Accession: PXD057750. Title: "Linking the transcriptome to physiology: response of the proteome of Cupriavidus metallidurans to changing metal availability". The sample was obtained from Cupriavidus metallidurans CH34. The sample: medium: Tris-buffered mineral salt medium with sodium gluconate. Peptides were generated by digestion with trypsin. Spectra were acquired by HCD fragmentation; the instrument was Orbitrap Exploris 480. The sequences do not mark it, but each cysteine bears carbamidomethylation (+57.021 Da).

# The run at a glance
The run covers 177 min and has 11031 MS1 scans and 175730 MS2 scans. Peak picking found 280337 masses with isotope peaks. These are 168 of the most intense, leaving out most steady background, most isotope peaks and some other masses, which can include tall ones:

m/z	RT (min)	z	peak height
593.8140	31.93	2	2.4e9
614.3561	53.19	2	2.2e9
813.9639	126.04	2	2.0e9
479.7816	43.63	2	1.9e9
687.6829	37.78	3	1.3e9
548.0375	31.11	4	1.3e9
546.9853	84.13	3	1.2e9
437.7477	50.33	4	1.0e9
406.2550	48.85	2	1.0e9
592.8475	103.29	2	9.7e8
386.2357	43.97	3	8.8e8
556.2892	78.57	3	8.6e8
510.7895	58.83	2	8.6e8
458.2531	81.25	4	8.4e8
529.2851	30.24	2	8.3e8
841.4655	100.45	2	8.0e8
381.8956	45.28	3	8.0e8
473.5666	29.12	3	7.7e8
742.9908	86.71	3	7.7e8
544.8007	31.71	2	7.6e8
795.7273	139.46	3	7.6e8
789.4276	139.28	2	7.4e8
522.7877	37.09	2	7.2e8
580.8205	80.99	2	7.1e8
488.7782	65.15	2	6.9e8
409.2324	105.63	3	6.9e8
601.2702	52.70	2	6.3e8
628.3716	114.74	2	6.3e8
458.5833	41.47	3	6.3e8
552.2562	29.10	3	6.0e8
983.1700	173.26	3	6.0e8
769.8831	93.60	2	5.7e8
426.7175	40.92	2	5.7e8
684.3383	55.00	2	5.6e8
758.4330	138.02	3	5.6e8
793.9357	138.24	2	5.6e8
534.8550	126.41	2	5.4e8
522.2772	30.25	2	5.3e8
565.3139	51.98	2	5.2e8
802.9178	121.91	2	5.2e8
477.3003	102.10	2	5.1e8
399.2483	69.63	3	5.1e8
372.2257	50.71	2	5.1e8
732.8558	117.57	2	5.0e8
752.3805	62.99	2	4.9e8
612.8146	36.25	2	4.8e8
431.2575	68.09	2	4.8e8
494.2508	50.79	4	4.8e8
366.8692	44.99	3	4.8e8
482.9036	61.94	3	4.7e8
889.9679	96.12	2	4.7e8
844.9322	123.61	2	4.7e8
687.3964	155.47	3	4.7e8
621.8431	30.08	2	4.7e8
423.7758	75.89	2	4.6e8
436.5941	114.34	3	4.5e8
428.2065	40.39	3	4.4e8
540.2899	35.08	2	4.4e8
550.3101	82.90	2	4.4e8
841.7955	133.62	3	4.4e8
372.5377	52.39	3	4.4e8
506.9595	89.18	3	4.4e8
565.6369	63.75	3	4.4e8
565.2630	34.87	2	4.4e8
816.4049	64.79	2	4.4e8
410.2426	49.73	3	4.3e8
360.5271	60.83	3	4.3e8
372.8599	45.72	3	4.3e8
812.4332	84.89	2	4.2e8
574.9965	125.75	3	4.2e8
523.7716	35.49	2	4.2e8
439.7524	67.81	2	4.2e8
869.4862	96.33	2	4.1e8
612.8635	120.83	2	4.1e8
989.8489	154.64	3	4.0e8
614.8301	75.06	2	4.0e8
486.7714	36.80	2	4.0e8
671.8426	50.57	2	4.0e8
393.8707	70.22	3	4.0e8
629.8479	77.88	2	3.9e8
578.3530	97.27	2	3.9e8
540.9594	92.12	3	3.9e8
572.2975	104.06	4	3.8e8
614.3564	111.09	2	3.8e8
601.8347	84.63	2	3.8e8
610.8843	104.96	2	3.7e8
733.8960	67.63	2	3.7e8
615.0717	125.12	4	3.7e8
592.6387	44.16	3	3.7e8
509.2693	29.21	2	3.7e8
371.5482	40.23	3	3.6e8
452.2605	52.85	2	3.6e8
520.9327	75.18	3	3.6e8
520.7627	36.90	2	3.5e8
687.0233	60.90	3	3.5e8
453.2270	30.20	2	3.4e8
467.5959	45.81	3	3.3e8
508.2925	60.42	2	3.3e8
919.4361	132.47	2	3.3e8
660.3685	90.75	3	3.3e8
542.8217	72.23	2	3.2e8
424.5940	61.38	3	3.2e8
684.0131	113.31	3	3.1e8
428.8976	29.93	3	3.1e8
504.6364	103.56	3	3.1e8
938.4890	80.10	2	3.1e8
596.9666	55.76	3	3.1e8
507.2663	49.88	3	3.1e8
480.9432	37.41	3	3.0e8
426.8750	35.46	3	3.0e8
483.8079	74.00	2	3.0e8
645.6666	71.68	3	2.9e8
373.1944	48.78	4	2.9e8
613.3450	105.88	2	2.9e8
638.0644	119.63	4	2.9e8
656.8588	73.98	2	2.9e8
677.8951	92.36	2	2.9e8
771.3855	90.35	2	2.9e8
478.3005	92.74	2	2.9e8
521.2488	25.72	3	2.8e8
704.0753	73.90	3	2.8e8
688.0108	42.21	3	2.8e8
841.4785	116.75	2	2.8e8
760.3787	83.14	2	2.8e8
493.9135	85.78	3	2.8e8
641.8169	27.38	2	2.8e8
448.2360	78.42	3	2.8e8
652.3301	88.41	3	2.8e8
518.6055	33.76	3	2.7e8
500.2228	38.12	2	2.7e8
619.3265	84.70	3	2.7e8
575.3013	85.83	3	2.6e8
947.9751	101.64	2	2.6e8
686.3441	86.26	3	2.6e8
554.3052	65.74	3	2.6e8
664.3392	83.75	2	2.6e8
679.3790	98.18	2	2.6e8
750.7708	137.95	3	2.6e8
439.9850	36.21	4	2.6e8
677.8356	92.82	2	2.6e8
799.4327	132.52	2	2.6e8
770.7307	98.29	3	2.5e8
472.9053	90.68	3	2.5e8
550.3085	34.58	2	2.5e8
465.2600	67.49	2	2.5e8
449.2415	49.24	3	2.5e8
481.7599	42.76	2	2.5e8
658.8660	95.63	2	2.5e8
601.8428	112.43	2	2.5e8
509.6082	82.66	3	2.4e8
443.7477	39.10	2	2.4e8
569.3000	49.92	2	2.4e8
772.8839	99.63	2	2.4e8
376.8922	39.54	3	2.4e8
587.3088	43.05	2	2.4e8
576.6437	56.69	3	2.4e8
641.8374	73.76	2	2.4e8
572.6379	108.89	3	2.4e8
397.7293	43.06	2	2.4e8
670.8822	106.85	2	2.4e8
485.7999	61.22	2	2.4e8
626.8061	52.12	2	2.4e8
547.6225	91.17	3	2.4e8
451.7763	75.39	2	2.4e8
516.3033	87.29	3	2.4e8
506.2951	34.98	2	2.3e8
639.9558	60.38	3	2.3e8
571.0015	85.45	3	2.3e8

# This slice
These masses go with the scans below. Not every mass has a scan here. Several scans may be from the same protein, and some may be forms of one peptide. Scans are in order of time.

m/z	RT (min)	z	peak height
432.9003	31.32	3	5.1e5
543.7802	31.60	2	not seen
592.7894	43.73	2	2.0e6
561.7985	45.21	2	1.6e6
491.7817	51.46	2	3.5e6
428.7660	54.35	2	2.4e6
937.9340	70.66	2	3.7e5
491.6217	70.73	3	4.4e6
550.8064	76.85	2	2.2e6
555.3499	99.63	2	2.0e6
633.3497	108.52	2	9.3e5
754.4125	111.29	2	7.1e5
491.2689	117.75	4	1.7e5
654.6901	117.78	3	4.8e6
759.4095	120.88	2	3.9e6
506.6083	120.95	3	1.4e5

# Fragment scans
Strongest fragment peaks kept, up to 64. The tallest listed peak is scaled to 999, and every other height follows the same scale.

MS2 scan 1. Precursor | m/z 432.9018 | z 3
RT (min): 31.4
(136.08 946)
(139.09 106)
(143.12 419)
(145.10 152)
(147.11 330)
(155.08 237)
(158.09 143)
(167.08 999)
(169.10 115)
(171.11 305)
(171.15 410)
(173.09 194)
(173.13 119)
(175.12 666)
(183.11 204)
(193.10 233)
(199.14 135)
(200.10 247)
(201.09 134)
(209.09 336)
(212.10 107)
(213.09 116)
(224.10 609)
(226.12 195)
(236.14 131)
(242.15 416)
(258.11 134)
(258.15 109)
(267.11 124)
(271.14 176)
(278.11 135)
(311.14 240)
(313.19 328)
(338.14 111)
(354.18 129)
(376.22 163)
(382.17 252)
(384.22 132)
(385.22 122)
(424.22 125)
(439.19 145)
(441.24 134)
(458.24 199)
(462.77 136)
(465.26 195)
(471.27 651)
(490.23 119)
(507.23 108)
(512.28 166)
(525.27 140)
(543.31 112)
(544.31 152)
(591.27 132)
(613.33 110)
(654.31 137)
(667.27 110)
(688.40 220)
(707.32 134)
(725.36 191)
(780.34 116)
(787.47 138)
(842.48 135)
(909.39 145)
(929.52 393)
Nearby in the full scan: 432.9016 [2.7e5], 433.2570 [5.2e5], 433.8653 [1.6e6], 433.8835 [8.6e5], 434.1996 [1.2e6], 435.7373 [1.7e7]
Proposed peptide: ATAEHVAAAVASAK - 85%; alternatively another sequence or form - 15%
Peak identities: 147.11 is y1, 155.08 is b2-H2O, 688.40 is y8, 226.12 is b3-H2O, 173.09 is b2, 376.22 is y4, 145.10 is a2, 787.47 is y9, 462.77 is y10 2+, 613.33 is y13 2+

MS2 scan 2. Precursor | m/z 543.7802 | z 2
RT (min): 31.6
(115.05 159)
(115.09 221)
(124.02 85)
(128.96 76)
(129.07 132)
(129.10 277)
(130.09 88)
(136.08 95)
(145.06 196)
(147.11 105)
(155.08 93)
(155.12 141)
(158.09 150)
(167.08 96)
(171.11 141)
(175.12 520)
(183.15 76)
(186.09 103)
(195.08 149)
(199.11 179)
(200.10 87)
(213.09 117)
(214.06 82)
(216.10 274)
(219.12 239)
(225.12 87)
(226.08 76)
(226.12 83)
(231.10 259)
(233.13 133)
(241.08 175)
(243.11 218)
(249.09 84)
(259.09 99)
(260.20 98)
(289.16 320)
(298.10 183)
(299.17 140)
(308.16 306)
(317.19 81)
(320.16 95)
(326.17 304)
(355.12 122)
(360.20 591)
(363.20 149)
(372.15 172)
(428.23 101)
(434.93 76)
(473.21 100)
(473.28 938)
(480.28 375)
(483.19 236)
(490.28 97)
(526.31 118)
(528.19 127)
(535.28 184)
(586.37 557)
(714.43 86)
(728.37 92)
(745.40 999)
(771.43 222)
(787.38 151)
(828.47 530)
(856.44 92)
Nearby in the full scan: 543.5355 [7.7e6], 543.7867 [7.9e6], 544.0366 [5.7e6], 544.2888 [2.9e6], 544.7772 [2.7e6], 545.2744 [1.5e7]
Proposed peptide: EEGGQILAGGR - 99%
Peak identities: 473.28 is y5, 360.20 is y4, 586.37 is y6, 828.47 is y9, 175.12 is y1, 289.16 is y3, 231.10 is a2, 483.19 is b5-H2O, 243.11 is int(GGQ), 298.10 is b3-H2O, 241.08 is b2-H2O, 372.15 is int(EGGQ), 158.09 is y1-NH3, 355.12 is b4-H2O, 186.09 is int(AGG), 259.09 is b2, 714.43 is y7

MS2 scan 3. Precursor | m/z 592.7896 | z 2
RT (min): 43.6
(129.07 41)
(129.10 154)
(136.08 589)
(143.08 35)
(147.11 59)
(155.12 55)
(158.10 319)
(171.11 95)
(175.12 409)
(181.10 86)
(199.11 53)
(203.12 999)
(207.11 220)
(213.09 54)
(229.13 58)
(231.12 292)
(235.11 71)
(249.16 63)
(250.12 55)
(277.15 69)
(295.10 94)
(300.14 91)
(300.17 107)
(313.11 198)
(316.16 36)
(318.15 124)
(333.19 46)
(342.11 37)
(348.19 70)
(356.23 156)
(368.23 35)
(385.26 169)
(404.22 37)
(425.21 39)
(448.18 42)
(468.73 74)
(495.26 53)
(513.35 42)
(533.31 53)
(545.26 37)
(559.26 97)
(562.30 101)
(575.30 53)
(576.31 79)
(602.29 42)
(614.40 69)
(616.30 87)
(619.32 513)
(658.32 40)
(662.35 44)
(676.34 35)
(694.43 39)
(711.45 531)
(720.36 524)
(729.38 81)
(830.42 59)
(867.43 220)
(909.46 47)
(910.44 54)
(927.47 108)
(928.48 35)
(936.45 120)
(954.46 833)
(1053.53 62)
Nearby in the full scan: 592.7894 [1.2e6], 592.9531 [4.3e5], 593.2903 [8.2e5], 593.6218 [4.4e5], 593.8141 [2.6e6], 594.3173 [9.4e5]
Proposed peptide: MVSFTGGTATGR - 99%
Peak identities: 203.12 is a2, 954.46 is y10, 720.36 is y8, 619.32 is y7, 175.12 is y1, 231.12 is b2, 867.43 is y9, 318.15 is b3, 936.45 is y10-H2O, 562.30 is y6, 300.14 is b3-H2O, 468.73 is y10-H2O 2+, 1053.53 is y11, 333.19 is y3, 602.29 is y7-NH3, 425.21 is y9-H2O 2+, 404.22 is y4, 316.16 is y3-NH3

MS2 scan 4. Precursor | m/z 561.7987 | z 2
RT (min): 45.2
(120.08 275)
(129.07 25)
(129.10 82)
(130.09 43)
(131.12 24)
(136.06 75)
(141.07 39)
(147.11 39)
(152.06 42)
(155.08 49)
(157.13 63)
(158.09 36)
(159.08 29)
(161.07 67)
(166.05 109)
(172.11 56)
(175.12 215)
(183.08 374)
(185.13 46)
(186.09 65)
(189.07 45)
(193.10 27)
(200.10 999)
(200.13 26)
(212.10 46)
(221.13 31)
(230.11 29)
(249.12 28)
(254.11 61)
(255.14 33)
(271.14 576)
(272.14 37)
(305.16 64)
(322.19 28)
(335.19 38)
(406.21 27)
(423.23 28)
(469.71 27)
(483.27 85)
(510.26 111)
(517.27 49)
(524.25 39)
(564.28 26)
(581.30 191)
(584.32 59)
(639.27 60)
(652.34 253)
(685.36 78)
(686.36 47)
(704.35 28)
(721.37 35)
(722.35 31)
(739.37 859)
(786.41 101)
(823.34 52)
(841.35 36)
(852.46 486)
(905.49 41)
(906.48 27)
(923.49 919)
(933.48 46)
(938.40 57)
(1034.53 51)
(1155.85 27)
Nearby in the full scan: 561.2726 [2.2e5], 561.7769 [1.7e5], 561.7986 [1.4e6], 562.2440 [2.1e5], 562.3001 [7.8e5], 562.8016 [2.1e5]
Proposed peptide: AQALSAASTFR - 99%
Peak identities: 200.10 is b2, 923.49 is y9, 739.37 is y7, 271.14 is b3, 852.46 is y8, 183.08 is b2-NH3, 120.08 is imm. F, 652.34 is y6, 175.12 is y1, 581.30 is y5, 510.26 is y4, 305.16 is y2-NH3, 157.13 is int(AL-CO), 254.11 is b3-NH3, 172.11 is a2, 1034.53 is y10-NH3, 517.27 is y10-H2O 2+, 212.10 is int(SAA-H2O), 185.13 is int(AL), 905.49 is y9-H2O, 141.07 is int(SA-H2O), 158.09 is y1-NH3, 721.37 is y7-H2O, 221.13 is int(TF-CO), 722.35 is y7-NH3, 159.08 is int(SA), 230.11 is int(SAA), 322.19 is y2, 249.12 is int(TF), 423.23 is y3, 406.21 is y3-NH3, 564.28 is y5-NH3
Likely also present: GMFTTTPNPR, charge 2, m/z 561.27; its peaks: 189.07 is b2, 483.27 is y4, 584.32 is y5, 685.36 is y6, 786.41 is y7, 933.48 is y8

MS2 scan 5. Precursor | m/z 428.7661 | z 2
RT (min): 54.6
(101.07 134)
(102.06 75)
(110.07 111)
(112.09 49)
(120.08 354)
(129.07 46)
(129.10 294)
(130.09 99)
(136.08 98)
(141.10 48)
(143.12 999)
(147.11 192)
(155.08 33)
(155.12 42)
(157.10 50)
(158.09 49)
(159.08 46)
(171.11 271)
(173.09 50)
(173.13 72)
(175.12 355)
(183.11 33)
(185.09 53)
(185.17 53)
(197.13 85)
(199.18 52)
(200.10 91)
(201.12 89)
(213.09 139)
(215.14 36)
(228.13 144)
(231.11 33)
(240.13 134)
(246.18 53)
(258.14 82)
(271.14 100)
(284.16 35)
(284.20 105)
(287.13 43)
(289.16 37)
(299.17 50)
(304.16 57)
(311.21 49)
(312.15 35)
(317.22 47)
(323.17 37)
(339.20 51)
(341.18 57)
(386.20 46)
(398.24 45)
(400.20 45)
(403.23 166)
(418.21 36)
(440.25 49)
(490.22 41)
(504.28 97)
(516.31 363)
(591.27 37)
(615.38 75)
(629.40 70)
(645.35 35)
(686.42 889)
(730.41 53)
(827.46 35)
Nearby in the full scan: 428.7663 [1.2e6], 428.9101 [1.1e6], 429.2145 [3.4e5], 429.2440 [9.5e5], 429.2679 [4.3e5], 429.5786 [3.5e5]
Proposed peptide: AVGLLVER - 99%
Peak identities: 143.12 is a2, 686.42 is y6, 516.31 is y4, 175.12 is y1, 129.10 is int(VG-CO), 171.11 is b2, 403.23 is y3, 228.13 is b3, 284.20 is int(GLL), 102.06 is imm. E, 629.40 is y5, 304.16 is y2, 157.10 is int(VG), 158.09 is y1-NH3, 112.09 is imm. R-NH3, 386.20 is y3-NH3, 287.13 is y2-NH3

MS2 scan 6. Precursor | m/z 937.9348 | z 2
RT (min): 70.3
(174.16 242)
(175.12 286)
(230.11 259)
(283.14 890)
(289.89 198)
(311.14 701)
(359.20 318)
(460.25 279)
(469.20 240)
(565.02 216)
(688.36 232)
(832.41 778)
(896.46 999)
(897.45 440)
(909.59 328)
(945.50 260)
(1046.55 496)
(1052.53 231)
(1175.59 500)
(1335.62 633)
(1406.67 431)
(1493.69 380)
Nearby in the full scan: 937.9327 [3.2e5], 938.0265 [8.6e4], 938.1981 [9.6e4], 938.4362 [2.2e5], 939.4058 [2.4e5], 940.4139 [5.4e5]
Proposed peptide: FYASACETLGSEVTPSR - 99%
Peak identities: 283.14 is a2, 832.41 is y8, 311.14 is b2, 1335.62 is y12, 1175.59 is y11, 1046.55 is y10, 1406.67 is y13, 1493.69 is y14, 359.20 is y3, 175.12 is y1, 460.25 is y4, 945.50 is y9, 230.11 is int(ASA), 469.20 is b4, 688.36 is y6

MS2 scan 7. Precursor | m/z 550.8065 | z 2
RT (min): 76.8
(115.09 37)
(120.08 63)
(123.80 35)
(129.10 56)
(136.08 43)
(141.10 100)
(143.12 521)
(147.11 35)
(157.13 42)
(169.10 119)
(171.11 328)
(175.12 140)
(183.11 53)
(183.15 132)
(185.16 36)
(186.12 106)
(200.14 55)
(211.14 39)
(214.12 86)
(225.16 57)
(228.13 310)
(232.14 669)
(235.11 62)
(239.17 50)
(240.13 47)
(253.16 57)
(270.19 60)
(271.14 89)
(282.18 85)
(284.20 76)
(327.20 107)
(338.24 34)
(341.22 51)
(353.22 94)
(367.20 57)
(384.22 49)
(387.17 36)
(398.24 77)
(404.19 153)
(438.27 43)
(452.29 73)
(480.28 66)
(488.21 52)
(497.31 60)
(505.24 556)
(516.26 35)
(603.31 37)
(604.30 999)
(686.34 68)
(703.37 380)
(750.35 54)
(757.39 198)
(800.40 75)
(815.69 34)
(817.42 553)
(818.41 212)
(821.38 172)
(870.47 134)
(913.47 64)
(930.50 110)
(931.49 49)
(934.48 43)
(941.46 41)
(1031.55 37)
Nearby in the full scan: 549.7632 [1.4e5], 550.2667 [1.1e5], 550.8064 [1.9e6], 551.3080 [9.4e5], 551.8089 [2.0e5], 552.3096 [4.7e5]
Proposed peptide: GLLNVVTGDGR - 99%
Peak identities: 604.30 is y6, 232.14 is y2, 505.24 is y5, 817.42 is y8, 143.12 is a2, 703.37 is y7, 171.11 is b2, 228.13 is int(LN), 404.19 is y4, 175.12 is y1, 930.50 is y9, 327.20 is int(LNV), 186.12 is int(NV-CO), 214.12 is int(NV), 398.24 is b4, 284.20 is b3, 800.40 is y8-NH3, 686.34 is y7-NH3, 480.28 is b5-NH3, 913.47 is y9-NH3, 497.31 is b5, 200.14 is int(LN-CO), 488.21 is y5-NH3, 341.22 is int(LLN)

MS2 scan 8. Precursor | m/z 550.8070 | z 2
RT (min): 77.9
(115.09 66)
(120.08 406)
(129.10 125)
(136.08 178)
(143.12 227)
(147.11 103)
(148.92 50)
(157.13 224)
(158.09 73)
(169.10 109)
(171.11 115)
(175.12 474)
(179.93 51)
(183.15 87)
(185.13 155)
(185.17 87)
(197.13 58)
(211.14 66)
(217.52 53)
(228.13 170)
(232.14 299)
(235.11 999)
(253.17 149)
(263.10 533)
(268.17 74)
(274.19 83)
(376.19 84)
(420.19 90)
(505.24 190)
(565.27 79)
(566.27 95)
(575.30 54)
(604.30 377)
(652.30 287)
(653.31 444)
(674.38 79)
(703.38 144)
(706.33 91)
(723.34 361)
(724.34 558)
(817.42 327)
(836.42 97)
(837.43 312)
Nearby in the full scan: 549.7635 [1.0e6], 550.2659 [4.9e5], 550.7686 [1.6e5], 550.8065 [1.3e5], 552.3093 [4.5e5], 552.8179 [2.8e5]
The same precursor as scan 7. Recurring here: scan 7's b2, y1, y2, y5, y6, y7 and y8.
Proposed peptide: GLLNVVTGDGR - 99%
Peak identities: 175.12 is y1, 604.30 is y6, 817.42 is y8, 232.14 is y2, 143.12 is a2, 505.24 is y5, 703.38 is y7, 171.11 is b2, 158.09 is y1-NH3

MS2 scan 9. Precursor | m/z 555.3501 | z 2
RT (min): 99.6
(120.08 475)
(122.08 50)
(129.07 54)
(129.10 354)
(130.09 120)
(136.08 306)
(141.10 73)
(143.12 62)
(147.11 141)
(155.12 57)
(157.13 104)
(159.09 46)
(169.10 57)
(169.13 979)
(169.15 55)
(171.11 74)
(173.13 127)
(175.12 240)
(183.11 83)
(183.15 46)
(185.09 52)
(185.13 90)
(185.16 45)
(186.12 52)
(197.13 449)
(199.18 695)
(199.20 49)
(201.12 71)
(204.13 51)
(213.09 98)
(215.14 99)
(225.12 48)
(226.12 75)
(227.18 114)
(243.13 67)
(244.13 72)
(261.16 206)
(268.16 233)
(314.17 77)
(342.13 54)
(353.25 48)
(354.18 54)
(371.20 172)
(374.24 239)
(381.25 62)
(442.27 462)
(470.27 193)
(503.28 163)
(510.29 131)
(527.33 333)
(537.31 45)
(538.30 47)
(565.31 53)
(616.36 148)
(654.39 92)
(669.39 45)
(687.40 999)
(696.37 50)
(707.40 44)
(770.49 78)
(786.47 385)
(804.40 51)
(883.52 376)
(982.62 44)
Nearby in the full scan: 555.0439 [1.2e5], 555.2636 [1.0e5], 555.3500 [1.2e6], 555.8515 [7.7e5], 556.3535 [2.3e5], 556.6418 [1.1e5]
Proposed peptide: LIPVALELGGK - 99%
Peak identities: 687.40 is y7, 169.13 is int(PV-CO), 199.18 is a2, 442.27 is y9 2+, 197.13 is int(PV), 786.47 is y8, 883.52 is y9, 129.10 is y1-H2O, 374.24 is y4, 268.16 is int(PVA), 261.16 is y3, 503.28 is y5, 616.36 is y6, 147.11 is y1, 510.29 is int(PVALE), 130.09 is y1-NH3, 227.18 is b2, 157.13 is int(AL-CO), 215.14 is int(LE-CO), 185.13 is int(AL), 314.17 is int(ALE), 171.11 is int(VA), 244.13 is y3-NH3, 243.13 is int(LE), 143.12 is int(VA-CO), 381.25 is int(IPVA), 186.12 is y2-H2O, 204.13 is y2, 225.12 is int(LE-H2O), 669.39 is y7-H2O

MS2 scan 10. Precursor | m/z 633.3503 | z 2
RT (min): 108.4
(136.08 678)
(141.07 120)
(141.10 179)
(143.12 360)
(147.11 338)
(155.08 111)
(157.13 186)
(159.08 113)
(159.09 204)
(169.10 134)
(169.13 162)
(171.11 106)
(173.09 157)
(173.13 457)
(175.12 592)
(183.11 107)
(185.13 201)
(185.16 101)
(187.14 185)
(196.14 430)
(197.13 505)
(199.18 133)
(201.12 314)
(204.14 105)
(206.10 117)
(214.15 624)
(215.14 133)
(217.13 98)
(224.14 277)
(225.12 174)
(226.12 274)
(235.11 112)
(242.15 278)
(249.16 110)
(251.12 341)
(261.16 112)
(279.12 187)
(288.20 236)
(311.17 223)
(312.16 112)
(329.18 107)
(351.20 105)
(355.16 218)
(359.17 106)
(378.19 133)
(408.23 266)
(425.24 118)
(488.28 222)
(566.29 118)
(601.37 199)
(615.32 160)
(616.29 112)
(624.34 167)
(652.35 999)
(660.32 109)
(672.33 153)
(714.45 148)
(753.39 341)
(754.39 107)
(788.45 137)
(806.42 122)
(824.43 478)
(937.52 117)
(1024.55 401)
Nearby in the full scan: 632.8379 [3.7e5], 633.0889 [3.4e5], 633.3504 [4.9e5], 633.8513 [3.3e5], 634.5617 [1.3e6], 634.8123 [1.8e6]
Proposed peptide: QLSIATPFGGFK - 99%
Peak identities: 652.35 is y6, 214.15 is a2, 824.43 is y8, 1024.55 is y10, 753.39 is y7, 147.11 is y1, 242.15 is b2, 224.14 is b2-H2O, 408.23 is y4, 311.17 is b3-H2O, 225.12 is b2-NH3, 624.34 is prec-H2O 2+, 806.42 is y8-H2O, 425.24 is b4-NH3, 937.52 is y9, 312.16 is b3-NH3, 329.18 is b3, 359.17 is int(PFGG), 351.20 is y3

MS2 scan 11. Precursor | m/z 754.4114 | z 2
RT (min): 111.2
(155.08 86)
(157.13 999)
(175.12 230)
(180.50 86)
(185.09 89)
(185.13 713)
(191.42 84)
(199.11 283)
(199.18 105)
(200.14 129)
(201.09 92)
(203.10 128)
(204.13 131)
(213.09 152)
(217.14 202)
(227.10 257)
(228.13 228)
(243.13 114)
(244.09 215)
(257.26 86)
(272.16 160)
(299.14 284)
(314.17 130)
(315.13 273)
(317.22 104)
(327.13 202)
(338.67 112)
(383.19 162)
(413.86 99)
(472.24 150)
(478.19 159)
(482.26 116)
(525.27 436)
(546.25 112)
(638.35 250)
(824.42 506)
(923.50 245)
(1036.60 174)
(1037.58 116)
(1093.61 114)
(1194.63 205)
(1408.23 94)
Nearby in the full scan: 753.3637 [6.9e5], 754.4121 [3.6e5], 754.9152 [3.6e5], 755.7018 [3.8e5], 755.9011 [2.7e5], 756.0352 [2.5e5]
Proposed peptide: ALETGLVWINTYK - 99%
Peak identities: 157.13 is a2, 185.13 is b2, 824.42 is y6, 525.27 is y4, 638.35 is y5, 923.50 is y7, 228.13 is int(IN), 1194.63 is y10, 1036.60 is y8, 272.16 is int(TGL), 472.24 is b5, 314.17 is b3, 200.14 is int(IN-CO), 1093.61 is y9, 243.13 is int(LE)

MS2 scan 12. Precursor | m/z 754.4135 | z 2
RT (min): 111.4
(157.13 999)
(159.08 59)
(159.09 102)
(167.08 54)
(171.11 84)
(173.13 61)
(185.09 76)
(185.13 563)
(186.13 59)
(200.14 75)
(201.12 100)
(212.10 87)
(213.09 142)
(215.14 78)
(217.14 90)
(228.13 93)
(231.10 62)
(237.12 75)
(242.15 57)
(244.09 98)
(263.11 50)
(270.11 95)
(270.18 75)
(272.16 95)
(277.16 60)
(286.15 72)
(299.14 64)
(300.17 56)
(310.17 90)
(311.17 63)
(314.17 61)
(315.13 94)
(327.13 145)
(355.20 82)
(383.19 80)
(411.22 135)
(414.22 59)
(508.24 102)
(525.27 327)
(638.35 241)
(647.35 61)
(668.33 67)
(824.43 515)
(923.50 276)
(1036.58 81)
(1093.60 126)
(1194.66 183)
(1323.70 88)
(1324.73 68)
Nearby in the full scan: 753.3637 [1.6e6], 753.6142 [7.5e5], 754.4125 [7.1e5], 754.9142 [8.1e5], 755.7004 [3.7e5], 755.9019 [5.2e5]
The same precursor as scan 11 and at about the same time. Shared peaks include scan 11's b3, y4, y5, y6, y7, y8, y9 and y10.
Proposed peptide: ALETGLVWINTYK - 99%
Peak identities: 157.13 is a2, 185.13 is b2, 824.43 is y6, 525.27 is y4, 923.50 is y7, 638.35 is y5, 1194.66 is y10, 213.09 is int(ET-H2O), 411.22 is y3, 1093.60 is y9, 159.09 is imm. W, 508.24 is y4-NH3, 228.13 is int(IN), 310.17 is y2, 1323.70 is y11, 171.11 is int(GL), 1036.58 is y8, 200.14 is int(IN-CO), 286.15 is int(VW), 231.10 is int(ET), 314.17 is b3, 159.08 is int(TG), 300.17 is int(WI)

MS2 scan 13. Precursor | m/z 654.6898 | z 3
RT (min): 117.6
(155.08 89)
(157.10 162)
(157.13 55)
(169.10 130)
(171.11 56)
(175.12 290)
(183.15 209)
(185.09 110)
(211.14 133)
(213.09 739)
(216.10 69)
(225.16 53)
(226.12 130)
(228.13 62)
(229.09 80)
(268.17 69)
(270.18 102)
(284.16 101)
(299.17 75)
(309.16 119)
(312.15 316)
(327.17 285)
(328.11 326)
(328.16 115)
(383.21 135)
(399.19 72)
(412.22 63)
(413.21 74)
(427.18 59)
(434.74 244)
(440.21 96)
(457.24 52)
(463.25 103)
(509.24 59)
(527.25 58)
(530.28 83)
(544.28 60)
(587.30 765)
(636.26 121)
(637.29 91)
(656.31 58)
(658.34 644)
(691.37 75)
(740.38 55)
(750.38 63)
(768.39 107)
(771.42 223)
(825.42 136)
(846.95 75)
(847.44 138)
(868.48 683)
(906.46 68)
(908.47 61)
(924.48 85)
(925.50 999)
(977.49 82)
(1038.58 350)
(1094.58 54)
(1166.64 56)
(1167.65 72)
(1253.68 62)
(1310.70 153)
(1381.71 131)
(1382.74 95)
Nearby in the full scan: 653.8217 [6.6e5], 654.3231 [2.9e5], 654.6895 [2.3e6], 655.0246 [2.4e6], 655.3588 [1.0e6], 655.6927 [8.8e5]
Proposed peptide: VGLPDVAGSQLGPLAGFAHR - 99%
Peak identities: 925.50 is y9, 587.30 is y5, 213.09 is int(PD), 868.48 is y8, 658.34 is y6, 1038.58 is y10, 175.12 is y1, 434.74 is y8 2+, 771.42 is y7, 183.15 is int(LP-CO), 157.10 is b2, 1310.70 is y13, 847.44 is y17 2+ M+1, 383.21 is y3, 211.14 is int(LP), 185.09 is int(PD-CO), 463.25 is y9 2+, 270.18 is b3, 440.21 is int(PDVAG), 155.08 is int(GP), 924.48 is b10, 530.28 is y4, 691.37 is y14 2+, 299.17 is int(QLG), 846.95 is y17 2+, 1167.65 is y11 M+1, 216.10 is int(SQ), 268.17 is int(GLP), 228.13 is int(VAG), 1253.68 is y12, 908.47 is y9-NH3, 527.25 is int(PDVAGS), 1166.64 is y11, 171.11 is int(GL), 1094.58 is b12

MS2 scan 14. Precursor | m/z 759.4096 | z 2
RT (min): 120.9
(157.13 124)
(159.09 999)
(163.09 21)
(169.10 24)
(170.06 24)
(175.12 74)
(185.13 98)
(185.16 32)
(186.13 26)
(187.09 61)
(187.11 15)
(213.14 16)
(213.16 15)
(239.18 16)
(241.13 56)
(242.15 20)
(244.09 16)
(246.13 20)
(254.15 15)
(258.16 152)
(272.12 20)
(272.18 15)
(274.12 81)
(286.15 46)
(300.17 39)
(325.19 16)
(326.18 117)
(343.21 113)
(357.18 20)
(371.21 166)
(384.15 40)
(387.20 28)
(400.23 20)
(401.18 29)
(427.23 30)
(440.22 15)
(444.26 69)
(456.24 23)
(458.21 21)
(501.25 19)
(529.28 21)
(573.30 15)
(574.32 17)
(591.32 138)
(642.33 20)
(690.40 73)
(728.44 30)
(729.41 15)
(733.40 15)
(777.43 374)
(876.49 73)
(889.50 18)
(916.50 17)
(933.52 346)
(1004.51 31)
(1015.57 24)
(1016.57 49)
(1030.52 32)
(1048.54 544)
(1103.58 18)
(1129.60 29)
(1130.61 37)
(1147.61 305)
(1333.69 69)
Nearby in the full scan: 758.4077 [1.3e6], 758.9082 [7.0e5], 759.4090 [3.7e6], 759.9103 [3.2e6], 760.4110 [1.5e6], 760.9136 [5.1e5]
Proposed peptide: ALWVDGVSVFTPAR - 99%
Peak identities: 159.09 is imm. W, 1048.54 is y10, 777.43 is y7, 933.52 is y9, 1147.61 is y11, 371.21 is b3, 258.16 is int(WV-CO), 591.32 is y5, 157.13 is a2, 326.18 is y3-NH3, 343.21 is y3, 185.13 is b2, 175.12 is y1, 876.49 is y8, 690.40 is y6, 1333.69 is y12, 444.26 is y4, 286.15 is int(WV), 300.17 is int(LW), 1130.61 is y11-H2O M+1, 1030.52 is y10-H2O, 427.23 is y4-NH3, 1129.60 is y11-H2O, 401.18 is int(WVD), 169.10 is int(PA), 458.21 is int(WVDG), 272.12 is int(VDG), 187.11 is int(VS), 272.18 is int(LW-CO)

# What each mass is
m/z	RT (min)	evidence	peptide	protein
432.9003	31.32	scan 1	ATAEHVAAAVASAK	betB
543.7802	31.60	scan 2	EEGGQILAGGR	betB
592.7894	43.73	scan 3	MVSFTGGTATGR	betB
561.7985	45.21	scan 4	AQALSAASTFR	betB
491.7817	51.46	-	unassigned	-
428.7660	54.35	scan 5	AVGLLVER	betB
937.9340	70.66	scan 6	FYASACETLGSEVTPSR	betB
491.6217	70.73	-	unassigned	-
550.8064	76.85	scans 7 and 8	GLLNVVTGDGR	betB
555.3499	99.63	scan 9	LIPVALELGGK	betB
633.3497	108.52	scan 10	QLSIATPFGGFK	betB
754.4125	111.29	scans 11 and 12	ALETGLVWINTYK	betB
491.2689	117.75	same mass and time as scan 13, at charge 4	VGLPDVAGSQLGPLAGFAHR	betB
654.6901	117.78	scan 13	VGLPDVAGSQLGPLAGFAHR	betB
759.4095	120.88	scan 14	ALWVDGVSVFTPAR	betB
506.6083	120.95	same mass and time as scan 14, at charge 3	ALWVDGVSVFTPAR	betB

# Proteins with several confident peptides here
- Scans 1, 2, 3, 4, 5, 6, 7, 8, 9, 10, 11, 12, 13 and 14: 12 peptides of Betaine aldehyde dehydrogenase, NAD-dependent (betB, Q1LEY1). These scans cover residues 10-23, 42-55, 106-133, 202-212, 226-237, 247-257, 303-310, 316-335, 347-357 and 434-458 of its 496 residues.